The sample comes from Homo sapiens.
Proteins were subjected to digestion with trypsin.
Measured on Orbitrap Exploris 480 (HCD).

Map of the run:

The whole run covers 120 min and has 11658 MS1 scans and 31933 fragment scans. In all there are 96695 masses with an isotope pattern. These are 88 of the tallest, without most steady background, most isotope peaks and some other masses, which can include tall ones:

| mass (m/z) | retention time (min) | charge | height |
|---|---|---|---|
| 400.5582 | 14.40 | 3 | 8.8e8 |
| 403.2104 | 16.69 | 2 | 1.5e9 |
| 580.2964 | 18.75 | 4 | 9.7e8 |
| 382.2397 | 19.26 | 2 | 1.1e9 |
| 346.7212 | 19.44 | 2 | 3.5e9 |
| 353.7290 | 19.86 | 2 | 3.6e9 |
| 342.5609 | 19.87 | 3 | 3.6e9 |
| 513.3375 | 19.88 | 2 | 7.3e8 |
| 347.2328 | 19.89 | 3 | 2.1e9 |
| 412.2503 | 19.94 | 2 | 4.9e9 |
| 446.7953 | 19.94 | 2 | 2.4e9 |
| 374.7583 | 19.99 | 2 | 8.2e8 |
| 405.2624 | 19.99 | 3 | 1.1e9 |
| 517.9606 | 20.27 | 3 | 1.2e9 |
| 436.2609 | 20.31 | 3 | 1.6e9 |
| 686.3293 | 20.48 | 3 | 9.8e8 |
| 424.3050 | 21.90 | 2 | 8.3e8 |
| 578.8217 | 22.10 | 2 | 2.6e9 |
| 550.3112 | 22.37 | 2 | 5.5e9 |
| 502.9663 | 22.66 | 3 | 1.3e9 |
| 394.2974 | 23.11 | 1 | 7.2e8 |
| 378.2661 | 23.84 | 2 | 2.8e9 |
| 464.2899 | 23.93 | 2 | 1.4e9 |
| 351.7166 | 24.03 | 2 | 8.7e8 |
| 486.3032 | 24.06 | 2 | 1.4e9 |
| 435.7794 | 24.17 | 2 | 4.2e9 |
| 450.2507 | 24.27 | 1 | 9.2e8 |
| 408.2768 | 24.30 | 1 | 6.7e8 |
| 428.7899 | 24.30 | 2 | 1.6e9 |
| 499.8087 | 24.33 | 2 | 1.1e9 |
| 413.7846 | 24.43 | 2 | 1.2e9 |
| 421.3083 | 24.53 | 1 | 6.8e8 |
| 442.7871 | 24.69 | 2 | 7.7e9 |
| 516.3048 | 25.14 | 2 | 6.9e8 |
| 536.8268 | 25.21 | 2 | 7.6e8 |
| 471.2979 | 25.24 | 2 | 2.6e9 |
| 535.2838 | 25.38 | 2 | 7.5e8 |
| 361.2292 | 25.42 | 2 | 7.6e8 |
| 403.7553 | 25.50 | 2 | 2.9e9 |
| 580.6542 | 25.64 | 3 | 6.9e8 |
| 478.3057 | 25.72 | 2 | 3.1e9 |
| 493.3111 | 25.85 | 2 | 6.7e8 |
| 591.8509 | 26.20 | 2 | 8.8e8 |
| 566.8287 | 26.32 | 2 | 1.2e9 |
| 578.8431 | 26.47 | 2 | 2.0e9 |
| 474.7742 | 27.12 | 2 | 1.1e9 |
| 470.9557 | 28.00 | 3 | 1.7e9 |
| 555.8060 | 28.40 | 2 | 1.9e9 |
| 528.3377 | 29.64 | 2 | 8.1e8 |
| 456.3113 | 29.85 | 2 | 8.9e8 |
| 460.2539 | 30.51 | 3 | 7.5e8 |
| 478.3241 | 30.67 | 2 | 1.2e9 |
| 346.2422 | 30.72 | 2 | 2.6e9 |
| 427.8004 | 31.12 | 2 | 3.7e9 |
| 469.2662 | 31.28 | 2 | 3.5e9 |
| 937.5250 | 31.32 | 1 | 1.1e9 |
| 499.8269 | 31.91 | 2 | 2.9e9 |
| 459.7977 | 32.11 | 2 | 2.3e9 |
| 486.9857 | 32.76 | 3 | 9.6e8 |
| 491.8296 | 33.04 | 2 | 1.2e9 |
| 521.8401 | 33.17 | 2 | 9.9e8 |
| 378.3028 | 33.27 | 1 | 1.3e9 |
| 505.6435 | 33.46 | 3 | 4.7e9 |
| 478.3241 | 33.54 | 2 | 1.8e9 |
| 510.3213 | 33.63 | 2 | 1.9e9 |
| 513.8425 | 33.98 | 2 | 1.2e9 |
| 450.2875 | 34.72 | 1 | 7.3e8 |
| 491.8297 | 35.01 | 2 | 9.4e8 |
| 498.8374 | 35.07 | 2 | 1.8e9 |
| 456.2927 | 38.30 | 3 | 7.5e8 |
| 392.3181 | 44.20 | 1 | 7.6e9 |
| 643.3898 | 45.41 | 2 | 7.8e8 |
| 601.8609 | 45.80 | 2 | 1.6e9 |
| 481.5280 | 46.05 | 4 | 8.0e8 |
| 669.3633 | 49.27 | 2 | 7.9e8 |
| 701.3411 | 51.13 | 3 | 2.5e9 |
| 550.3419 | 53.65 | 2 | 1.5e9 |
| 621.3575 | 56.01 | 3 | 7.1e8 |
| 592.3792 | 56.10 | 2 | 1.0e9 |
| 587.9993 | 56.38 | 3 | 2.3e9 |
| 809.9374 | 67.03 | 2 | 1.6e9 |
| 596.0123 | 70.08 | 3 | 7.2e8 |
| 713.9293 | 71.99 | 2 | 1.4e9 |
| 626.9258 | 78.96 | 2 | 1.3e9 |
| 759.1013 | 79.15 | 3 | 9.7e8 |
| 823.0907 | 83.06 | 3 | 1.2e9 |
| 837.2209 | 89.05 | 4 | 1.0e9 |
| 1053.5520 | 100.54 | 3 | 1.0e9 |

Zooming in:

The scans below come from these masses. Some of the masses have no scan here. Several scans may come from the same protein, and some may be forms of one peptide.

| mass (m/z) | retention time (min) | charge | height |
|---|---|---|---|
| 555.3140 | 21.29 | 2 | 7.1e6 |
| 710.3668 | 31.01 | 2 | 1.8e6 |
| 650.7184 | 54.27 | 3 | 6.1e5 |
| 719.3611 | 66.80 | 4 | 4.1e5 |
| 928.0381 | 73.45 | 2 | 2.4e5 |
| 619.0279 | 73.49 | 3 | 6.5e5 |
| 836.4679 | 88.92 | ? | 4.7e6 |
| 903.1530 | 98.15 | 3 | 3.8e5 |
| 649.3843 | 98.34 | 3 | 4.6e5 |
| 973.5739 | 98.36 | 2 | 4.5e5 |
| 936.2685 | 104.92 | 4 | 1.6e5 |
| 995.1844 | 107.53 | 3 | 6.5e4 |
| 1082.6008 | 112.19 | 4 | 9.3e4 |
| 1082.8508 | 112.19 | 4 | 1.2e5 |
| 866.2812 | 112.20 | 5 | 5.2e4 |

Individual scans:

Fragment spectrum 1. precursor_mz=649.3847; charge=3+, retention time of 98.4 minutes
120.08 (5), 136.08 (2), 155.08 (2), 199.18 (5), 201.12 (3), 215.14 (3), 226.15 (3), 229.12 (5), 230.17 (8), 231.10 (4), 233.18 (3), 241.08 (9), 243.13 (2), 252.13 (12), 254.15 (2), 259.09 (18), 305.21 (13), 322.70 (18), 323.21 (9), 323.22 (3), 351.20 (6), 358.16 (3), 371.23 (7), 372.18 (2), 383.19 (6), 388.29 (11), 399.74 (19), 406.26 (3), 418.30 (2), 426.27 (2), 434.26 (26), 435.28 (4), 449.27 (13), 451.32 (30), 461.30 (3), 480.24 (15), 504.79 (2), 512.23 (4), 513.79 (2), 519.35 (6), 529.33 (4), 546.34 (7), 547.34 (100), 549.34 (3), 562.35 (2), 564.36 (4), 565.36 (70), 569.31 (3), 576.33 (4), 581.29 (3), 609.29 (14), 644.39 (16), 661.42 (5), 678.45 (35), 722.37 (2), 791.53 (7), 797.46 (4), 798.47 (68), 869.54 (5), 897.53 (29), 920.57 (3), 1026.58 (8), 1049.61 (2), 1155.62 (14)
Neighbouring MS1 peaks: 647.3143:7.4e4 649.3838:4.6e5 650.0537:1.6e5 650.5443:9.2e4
Call: (tmtpro)-ELPPGVEELLNK(tmtpro) - 0.99
Fragment matches: b2 at 547.34, y2 at 565.36, b5 at 798.47, y3 at 678.45, y1 at 451.32, b6 at 897.53, b1 at 434.26, EE internal at 259.09, b3 at 644.39, PPGVE internal at 480.24, b8 at 1155.62, PPGVEE internal at 609.29, intact tag at 305.21, PPG internal at 252.13, EE-18 internal at 241.08, b7 at 1026.58, y4 at 791.53, PPGV internal at 351.20, PGVE internal at 383.19, a2 at 519.35, VE internal at 229.12, a6 at 869.54, y3-17 at 661.42, EE-28 internal at 231.10, PGVEE internal at 512.23, b2-18 at 529.33, VEE internal at 358.16, y5 at 920.57, EL-28 internal at 215.14, a1 at 406.26, VE-28 internal at 201.12, PGV internal at 254.15, PG internal at 155.08, EEL internal at 372.18, EL internal at 243.13, y6 at 1049.61

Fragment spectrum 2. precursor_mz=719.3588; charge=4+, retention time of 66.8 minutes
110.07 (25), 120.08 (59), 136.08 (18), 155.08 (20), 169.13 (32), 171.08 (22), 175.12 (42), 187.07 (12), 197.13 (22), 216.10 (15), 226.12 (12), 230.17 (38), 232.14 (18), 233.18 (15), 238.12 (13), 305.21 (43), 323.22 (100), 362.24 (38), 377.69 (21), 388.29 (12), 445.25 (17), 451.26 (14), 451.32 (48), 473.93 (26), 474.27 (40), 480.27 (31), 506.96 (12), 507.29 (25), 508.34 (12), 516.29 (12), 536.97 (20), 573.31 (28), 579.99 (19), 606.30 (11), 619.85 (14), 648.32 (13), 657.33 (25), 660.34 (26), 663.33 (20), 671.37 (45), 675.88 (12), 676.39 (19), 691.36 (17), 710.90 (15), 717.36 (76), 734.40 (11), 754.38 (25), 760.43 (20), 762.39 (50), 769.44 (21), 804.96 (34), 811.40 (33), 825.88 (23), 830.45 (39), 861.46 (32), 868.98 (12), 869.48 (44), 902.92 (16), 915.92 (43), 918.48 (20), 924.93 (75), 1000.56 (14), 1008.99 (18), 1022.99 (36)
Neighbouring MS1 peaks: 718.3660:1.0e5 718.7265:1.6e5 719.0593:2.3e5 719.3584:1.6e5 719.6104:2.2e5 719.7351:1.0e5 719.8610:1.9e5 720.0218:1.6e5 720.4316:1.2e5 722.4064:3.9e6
Call: (tmtpro)-GPPDFSSDEEREPTPVLGSGAAAAGR - 0.99
Fragment matches: y9 at 717.36, b14^2 at 924.93, immonium F at 120.08, b4 at 671.37, b14-18^2 at 915.92, intact tag at 305.21, y1 at 175.12, y10 at 830.45, b1 at 362.24, b16^2 at 1022.99, y7 at 573.31, y8 at 660.34, b12^2 at 825.88, y2 at 232.14, y5 at 445.25, SGA internal at 216.10, y6 at 516.29

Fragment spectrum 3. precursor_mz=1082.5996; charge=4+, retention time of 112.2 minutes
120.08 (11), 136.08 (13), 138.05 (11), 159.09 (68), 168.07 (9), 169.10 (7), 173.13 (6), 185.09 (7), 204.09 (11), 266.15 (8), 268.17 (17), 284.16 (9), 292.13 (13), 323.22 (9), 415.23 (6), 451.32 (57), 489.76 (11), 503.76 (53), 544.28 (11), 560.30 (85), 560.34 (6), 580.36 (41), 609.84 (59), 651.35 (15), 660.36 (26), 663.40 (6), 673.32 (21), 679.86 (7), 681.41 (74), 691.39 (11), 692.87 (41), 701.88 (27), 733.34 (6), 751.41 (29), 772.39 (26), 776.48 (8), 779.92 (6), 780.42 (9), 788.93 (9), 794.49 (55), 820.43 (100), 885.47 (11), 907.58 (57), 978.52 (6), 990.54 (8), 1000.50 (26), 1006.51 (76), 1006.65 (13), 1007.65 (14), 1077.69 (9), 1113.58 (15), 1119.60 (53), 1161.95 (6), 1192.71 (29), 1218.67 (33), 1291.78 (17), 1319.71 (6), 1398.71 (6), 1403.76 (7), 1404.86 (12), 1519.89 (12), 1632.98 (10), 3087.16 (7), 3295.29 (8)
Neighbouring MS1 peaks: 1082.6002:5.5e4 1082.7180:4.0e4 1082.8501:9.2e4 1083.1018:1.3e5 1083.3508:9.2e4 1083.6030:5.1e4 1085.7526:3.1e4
Call: (tmtpro)-VTGEEWLVTTVGAYLPAVFEEVLDLVDAVILTEK(tmtpro) - 0.99
Fragment matches: b5 at 820.43, b6 at 1006.51, y3 at 681.41, immonium W at 159.09, y5 at 907.58, y1 at 451.32, y4 at 794.49, b7 at 1119.60, y2 at 580.36, b8 at 1218.67, y8 at 1192.71, PAVFEE internal at 673.32, y9 at 1291.78, PAV internal at 268.17, y6 13C at 1007.65, y6 at 1006.65, immonium Y at 136.08, GAY internal at 292.13, y10 at 1404.86, y11 at 1519.89, b4 at 691.39, PAVFE internal at 544.28, immonium F at 120.08, y12 at 1632.98, y7 at 1077.69, y4-18 at 776.48, PA internal at 169.10, a6 at 978.52, PAVF internal at 415.23, b9 at 1319.71, y3-18 at 663.40

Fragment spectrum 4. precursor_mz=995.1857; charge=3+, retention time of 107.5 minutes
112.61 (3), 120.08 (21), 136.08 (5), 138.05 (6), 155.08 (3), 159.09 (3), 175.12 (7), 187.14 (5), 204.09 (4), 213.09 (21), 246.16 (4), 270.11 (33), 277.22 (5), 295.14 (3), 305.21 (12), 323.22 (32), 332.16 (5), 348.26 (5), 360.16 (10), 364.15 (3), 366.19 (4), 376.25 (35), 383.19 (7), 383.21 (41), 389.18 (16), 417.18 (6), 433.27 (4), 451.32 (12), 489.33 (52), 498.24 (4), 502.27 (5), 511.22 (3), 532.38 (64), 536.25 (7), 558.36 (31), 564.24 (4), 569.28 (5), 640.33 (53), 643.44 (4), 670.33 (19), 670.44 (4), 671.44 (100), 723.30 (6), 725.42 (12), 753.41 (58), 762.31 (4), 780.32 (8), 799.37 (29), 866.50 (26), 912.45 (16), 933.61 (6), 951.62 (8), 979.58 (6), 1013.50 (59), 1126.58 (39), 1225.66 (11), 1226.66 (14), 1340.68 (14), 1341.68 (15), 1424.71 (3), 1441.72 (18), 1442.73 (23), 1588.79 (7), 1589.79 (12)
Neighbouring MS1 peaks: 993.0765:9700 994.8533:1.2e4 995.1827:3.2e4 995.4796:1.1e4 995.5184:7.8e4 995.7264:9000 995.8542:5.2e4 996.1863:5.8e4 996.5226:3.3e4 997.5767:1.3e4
Call: (tmtpro)-ALC(triox)LLLGPDFFTDVITIETADHAR - 0.90
Fragment matches: y9 at 1013.50, b4 at 753.41, b3 at 640.33, b2 at 489.33, y3 at 383.21, y10 at 1126.58, b1 at 376.25, GPD internal at 270.11, y7 at 799.37, b5 at 866.50, y13 13C at 1442.73, immonium F at 120.08, PD internal at 213.09, y6 at 670.33, y13 at 1441.72, y8 at 912.45, y12 13C at 1341.68, y12 at 1340.68, y11 13C at 1226.66, a4 at 725.42, y14 13C at 1589.79, intact tag at 305.21, y11 at 1225.66, PDF internal at 360.16, y1 at 175.12, y14 at 1588.79, LGPD internal at 383.19, GPDF internal at 417.18, PDFFTD internal at 723.30, b6 at 979.58, y5 at 569.28, a1 at 348.26, y2 at 246.16, y3-17 at 366.19, y4 at 498.24, GP internal at 155.08, FF internal at 295.14, FTD internal at 364.15, DFFT internal at 511.22

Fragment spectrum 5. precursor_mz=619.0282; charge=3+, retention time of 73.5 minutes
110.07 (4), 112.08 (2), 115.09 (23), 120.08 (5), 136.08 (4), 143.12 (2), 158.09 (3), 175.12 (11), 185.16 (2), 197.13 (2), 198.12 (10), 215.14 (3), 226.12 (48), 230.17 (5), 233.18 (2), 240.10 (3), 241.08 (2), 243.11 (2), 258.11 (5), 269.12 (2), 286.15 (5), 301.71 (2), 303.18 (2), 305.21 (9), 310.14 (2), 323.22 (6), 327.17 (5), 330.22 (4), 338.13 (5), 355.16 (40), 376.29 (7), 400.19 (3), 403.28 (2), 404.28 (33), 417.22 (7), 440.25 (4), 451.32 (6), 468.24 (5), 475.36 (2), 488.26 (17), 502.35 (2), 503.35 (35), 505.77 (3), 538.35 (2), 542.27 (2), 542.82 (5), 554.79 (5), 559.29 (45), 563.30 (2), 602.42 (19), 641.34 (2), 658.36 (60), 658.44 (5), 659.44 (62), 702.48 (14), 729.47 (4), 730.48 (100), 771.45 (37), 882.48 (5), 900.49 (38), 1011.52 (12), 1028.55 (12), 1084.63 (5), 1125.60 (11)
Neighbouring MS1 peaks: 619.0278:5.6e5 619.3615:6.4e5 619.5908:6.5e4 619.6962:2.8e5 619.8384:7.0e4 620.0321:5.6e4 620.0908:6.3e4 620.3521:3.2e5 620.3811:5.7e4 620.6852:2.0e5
Call: (tmtpro)-VVVGAPQEIVAANQR - 0.99
Fragment matches: b5 at 730.48, b4 at 659.44, y6 at 658.36, PQ internal at 226.12, y5 at 559.29, PQE internal at 355.16, y8 at 900.49, y7 at 771.45, b2 at 503.35, b1 at 404.28, b3 at 602.42, y4 at 488.26, a5 at 702.48, y9-17 at 1011.52, y9 at 1028.55, y10 at 1125.60, y1 at 175.12, PQ-28 internal at 198.12, intact tag at 305.21, a1 at 376.29, y3 at 417.22, QE internal at 258.11, PQEI internal at 468.24, y8-18 at 882.48, b8 at 1084.63, y2-17 at 286.15, y10-17^2 at 554.79, y9-18^2 at 505.77, y3-17 at 400.19, QE-18 internal at 240.10, y1-17 at 158.09, NQ internal at 243.11, y2 at 303.18, y10^2 at 563.30, y6-17 at 641.34, y5-17 at 542.27, a2 at 475.36

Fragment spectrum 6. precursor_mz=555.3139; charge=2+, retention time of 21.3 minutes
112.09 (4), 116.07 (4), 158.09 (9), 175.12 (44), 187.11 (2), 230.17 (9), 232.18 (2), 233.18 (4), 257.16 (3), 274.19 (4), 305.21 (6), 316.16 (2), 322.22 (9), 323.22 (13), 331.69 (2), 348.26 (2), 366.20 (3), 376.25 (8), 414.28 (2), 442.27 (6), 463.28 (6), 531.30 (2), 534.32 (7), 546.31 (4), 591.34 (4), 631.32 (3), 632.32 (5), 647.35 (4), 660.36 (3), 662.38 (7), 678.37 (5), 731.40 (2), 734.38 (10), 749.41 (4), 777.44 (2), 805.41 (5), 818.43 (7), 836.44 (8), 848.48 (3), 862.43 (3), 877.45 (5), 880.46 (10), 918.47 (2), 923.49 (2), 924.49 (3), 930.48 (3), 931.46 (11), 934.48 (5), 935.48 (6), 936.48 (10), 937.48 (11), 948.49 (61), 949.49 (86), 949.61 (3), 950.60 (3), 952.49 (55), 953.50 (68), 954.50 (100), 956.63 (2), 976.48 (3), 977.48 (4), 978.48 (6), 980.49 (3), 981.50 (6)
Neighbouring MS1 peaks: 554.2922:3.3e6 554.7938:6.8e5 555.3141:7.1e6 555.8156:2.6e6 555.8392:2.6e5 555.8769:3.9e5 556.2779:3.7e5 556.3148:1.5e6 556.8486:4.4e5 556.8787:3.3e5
Call: (tmtpro)-ASAQSSVR - 0.99
Fragment matches: y1 at 175.12, y7 at 734.38, y1-17 at 158.09, b6 at 836.44, b1 at 376.25, b3 at 534.32, b6-18 at 818.43, b4 at 662.38, intact tag at 305.21, b2 at 463.28, immonium R-17 at 112.09, precursor-18^2 at 546.31, b5 at 749.41, y6 at 647.35, y2 at 274.19, y2-17 at 257.16, b5-18 at 731.40, a1 at 348.26

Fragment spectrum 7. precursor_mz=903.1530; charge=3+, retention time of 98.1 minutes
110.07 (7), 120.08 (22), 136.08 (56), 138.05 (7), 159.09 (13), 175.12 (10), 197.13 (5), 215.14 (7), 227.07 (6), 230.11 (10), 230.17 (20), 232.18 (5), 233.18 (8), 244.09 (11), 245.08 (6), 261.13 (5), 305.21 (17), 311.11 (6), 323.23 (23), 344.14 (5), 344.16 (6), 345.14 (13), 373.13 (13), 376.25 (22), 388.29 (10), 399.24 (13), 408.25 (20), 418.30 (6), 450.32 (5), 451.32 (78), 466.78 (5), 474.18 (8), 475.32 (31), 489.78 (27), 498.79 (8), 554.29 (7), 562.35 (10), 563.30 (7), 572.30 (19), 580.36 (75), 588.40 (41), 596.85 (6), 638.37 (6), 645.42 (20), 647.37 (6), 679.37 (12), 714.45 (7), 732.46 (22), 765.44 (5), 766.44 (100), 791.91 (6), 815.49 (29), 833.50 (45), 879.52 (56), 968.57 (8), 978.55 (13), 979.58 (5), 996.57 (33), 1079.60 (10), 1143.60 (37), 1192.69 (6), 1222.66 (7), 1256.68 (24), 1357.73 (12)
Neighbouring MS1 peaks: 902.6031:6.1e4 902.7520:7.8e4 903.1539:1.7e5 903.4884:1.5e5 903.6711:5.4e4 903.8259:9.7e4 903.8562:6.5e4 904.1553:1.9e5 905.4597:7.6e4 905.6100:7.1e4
Call: (tmtpro)-AVIGSTYM(ox)LTQDEVLWEK(tmtpro) - 0.99
Fragment matches: y3 at 766.44, y1 at 451.32, y2 at 580.36, immonium Y at 136.08, y4 at 879.52, b6 at 833.50, b3 at 588.40, b8 at 1143.60, b7 at 996.57, b2 at 475.32, b6-18 at 815.49, b9 at 1256.68, b5 at 732.46, b1 at 376.25, b4 at 645.42, intact tag at 305.21, b7-18 at 978.55, immonium W at 159.09, QDE internal at 373.13, TQD internal at 345.14, b10 at 1357.73, QD internal at 244.09, b8-64 at 1079.60, TQ internal at 230.11, y2-18 at 562.35, TQDE internal at 474.18, a7 at 968.57, LT internal at 215.14, y7 at 1222.66, b5-18 at 714.45, YM(ox) internal at 311.11, DE internal at 245.08, DE-18 internal at 227.07, b9-64 at 1192.69, LT-18 internal at 197.13, DEV internal at 344.14, M(ox)L internal at 261.13

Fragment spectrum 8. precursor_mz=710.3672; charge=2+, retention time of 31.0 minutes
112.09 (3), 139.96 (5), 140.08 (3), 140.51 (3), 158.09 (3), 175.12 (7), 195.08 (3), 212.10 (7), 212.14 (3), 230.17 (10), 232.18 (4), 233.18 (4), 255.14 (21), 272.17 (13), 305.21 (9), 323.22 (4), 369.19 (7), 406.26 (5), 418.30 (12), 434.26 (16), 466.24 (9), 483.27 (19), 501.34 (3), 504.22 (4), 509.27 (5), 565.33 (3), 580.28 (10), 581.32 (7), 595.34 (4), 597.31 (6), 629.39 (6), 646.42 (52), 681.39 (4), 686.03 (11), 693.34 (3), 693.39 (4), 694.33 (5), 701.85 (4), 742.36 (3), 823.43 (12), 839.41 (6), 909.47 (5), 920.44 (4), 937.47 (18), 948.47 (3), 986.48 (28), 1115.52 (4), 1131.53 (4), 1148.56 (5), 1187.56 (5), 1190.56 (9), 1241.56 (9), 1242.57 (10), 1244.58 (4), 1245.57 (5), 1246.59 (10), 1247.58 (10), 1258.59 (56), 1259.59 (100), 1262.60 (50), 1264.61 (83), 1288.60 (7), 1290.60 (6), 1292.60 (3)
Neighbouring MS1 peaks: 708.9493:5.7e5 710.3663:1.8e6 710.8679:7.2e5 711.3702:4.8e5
Call: (tmtpro)-EFQNNPNPR - 0.99
Fragment matches: y8 at 986.48, y2-17 at 255.14, y4 at 483.27, b5 at 937.47, b1 at 434.26, y2 at 272.17, b4 at 823.43, y5-17 at 580.28, y4-17 at 466.24, intact tag at 305.21, y3-17 at 369.19, y1 at 175.12, b2 at 581.32, y5 at 597.31, y7 at 839.41, b7 at 1148.56, a5 at 909.47, a1 at 406.26, y6-17 at 694.33, precursor-17^2 at 701.85, b5-17 at 920.44, b7-17 at 1131.53, a3 at 681.39, FQNN internal at 504.22, immonium R-17 at 112.09, y1-17 at 158.09

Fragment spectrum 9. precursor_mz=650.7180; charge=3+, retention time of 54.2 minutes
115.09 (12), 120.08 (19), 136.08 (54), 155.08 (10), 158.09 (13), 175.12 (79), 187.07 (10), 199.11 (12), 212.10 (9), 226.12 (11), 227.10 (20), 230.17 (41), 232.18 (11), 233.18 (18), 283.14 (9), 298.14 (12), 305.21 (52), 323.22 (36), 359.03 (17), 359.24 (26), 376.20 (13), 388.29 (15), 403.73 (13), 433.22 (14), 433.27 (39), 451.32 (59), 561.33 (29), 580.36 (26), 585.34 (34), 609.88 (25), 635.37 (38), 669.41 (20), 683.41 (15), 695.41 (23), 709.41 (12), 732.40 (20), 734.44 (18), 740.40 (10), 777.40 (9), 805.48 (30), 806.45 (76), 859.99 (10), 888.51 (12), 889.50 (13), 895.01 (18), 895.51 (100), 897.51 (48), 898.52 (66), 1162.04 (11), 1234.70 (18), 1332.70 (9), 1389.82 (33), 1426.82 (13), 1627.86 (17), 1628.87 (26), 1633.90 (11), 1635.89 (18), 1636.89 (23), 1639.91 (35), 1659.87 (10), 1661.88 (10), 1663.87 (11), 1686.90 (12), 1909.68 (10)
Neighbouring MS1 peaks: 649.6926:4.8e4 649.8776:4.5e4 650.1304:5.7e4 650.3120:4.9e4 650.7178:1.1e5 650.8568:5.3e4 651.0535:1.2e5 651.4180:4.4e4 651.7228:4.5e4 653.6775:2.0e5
Call: (tmtpro)-QQPQK(tmtpro)FPEALR - 0.99
Fragment matches: y1 at 175.12, intact tag at 305.21, b1 at 433.27, y5 at 585.34, y9 at 1389.82, b2 at 561.33, y3 at 359.24, b5^2 at 609.88, y9^2 at 695.41, y6 at 732.40, immonium F at 120.08, b6^2 at 683.41, y1-17 at 158.09, PEA internal at 298.14

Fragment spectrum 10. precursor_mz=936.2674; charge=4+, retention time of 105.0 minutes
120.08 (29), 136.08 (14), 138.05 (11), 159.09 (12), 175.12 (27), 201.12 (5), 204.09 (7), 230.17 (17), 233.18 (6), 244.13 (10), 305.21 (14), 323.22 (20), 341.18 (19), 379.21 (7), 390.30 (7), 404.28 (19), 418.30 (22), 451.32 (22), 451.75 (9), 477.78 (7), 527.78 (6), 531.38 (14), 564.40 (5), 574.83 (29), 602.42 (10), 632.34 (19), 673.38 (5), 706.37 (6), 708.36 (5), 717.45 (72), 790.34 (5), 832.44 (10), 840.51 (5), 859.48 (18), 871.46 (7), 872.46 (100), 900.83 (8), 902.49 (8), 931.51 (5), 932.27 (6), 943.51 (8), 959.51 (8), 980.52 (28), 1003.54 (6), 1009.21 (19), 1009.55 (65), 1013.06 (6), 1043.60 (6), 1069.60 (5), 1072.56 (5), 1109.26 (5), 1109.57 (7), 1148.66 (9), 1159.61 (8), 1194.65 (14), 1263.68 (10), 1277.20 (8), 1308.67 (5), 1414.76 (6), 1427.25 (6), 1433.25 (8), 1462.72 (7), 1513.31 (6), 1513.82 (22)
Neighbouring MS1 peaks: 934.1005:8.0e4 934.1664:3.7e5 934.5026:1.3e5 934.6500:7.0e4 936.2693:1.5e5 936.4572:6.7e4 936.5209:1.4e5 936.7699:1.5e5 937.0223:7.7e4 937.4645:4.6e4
Call: (tmtpro)-LLADPTGAFGK(tmtpro)ETDLLLDDSLVSIFGNRR - 0.90
Fragment matches: b4 at 717.45, immonium F at 120.08, y10^2 at 574.83, y1 at 175.12, b1 at 418.30, y11^2 at 632.34, y25^3 at 1009.21, y15^2 at 859.48, intact tag at 305.21, b2 at 531.38, y7-17 at 832.44, b3 at 602.42, y11 at 1263.68, y10 at 1148.66, a1 at 390.30, b14^2 at 1013.06, y25^2 at 1513.31, b8 at 1043.60, b15^2 at 1069.60, b11^2 at 840.51, y8-17 at 931.51

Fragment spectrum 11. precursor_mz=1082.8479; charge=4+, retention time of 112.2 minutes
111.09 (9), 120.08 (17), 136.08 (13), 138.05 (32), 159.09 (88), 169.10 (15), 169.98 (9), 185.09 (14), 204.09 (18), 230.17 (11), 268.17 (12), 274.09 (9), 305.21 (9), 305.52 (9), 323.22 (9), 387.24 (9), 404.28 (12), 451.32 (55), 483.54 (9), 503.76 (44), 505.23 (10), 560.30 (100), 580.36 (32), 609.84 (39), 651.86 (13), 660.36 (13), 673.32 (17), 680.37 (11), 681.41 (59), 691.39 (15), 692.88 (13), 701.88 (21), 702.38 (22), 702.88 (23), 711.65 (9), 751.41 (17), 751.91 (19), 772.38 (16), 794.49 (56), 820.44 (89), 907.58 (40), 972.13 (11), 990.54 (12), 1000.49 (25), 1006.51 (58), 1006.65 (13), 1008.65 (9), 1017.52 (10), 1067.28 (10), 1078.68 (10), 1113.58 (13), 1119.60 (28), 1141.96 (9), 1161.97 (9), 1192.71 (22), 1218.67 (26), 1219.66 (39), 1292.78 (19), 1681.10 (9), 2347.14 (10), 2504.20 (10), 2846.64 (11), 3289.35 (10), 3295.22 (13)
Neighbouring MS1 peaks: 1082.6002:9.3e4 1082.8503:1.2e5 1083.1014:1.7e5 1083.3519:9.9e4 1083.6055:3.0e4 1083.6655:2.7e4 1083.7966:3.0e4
Call: (tmtpro)-VTGEEWLVTTVGAYLPAVFEEVLDLVDAVILTEK(tmtpro) picked at isotope +1 - 0.90
Fragment matches: b5 at 820.44, immonium W at 159.09, y3 at 681.41, b6 at 1006.51, y4 at 794.49, y1 at 451.32, y5 at 907.58, b8 13C at 1219.66, y2 at 580.36, b7 at 1119.60, b8 at 1218.67, y8 at 1192.71, PAVFEE internal at 673.32, immonium F at 120.08, b4 at 691.39, PA internal at 169.10, immonium Y at 136.08, y6 at 1006.65, b1 at 404.28, PAV internal at 268.17, VFEE internal at 505.23, intact tag at 305.21

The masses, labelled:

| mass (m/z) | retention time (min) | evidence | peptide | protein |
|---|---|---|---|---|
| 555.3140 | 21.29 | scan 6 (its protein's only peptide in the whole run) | (tmtpro)-ASAQSSVR | ACAP2 (rests on one peptide) |
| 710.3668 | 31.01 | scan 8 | (tmtpro)-EFQNNPNPR | ITGAM |
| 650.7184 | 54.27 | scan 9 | (tmtpro)-QQPQK(tmtpro)FPEALR | ITGAM |
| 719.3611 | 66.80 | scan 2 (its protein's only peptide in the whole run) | (tmtpro)-GPPDFSSDEEREPTPVLGSGAAAAGR | TMPO (rests on one peptide) |
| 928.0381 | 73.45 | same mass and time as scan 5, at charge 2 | (tmtpro)-VVVGAPQEIVAANQR | ITGAM |
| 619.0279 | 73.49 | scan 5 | (tmtpro)-VVVGAPQEIVAANQR | ITGAM |
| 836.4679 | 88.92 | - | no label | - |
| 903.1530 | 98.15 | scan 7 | (tmtpro)-AVIGSTYM(ox)LTQDEVLWEK(tmtpro) | MVP |
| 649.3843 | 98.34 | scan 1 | (tmtpro)-ELPPGVEELLNK(tmtpro) | MVP |
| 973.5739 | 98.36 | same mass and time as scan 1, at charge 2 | (tmtpro)-ELPPGVEELLNK(tmtpro) | MVP |
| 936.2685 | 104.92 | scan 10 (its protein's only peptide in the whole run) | (tmtpro)-LLADPTGAFGK(tmtpro)ETDLLLDDSLVSIFGNRR | PRDX5 (rests on one peptide) |
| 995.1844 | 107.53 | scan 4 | (tmtpro)-ALC(triox)LLLGPDFFTDVITIETADHAR | MVP |
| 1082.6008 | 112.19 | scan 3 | (tmtpro)-VTGEEWLVTTVGAYLPAVFEEVLDLVDAVILTEK(tmtpro) | MVP |
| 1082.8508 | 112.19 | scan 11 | (tmtpro)-VTGEEWLVTTVGAYLPAVFEEVLDLVDAVILTEK(tmtpro) picked at isotope +1 | MVP |
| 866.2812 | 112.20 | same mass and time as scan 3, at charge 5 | (tmtpro)-VTGEEWLVTTVGAYLPAVFEEVLDLVDAVILTEK(tmtpro) | MVP |

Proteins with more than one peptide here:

- Scans 1, 3, 4, 7 and 11: 4 peptides of Major vault protein (MVP, Q14764). These scans cover residues 191-224, 400-429 and 513-536 of its 893 residues.
- Scans 5, 8 and 9: 3 peptides of Integrin alpha-M (ITGAM, P11215). These scans cover residues 46-60, 132-142 and 204-212 of its 1152 residues.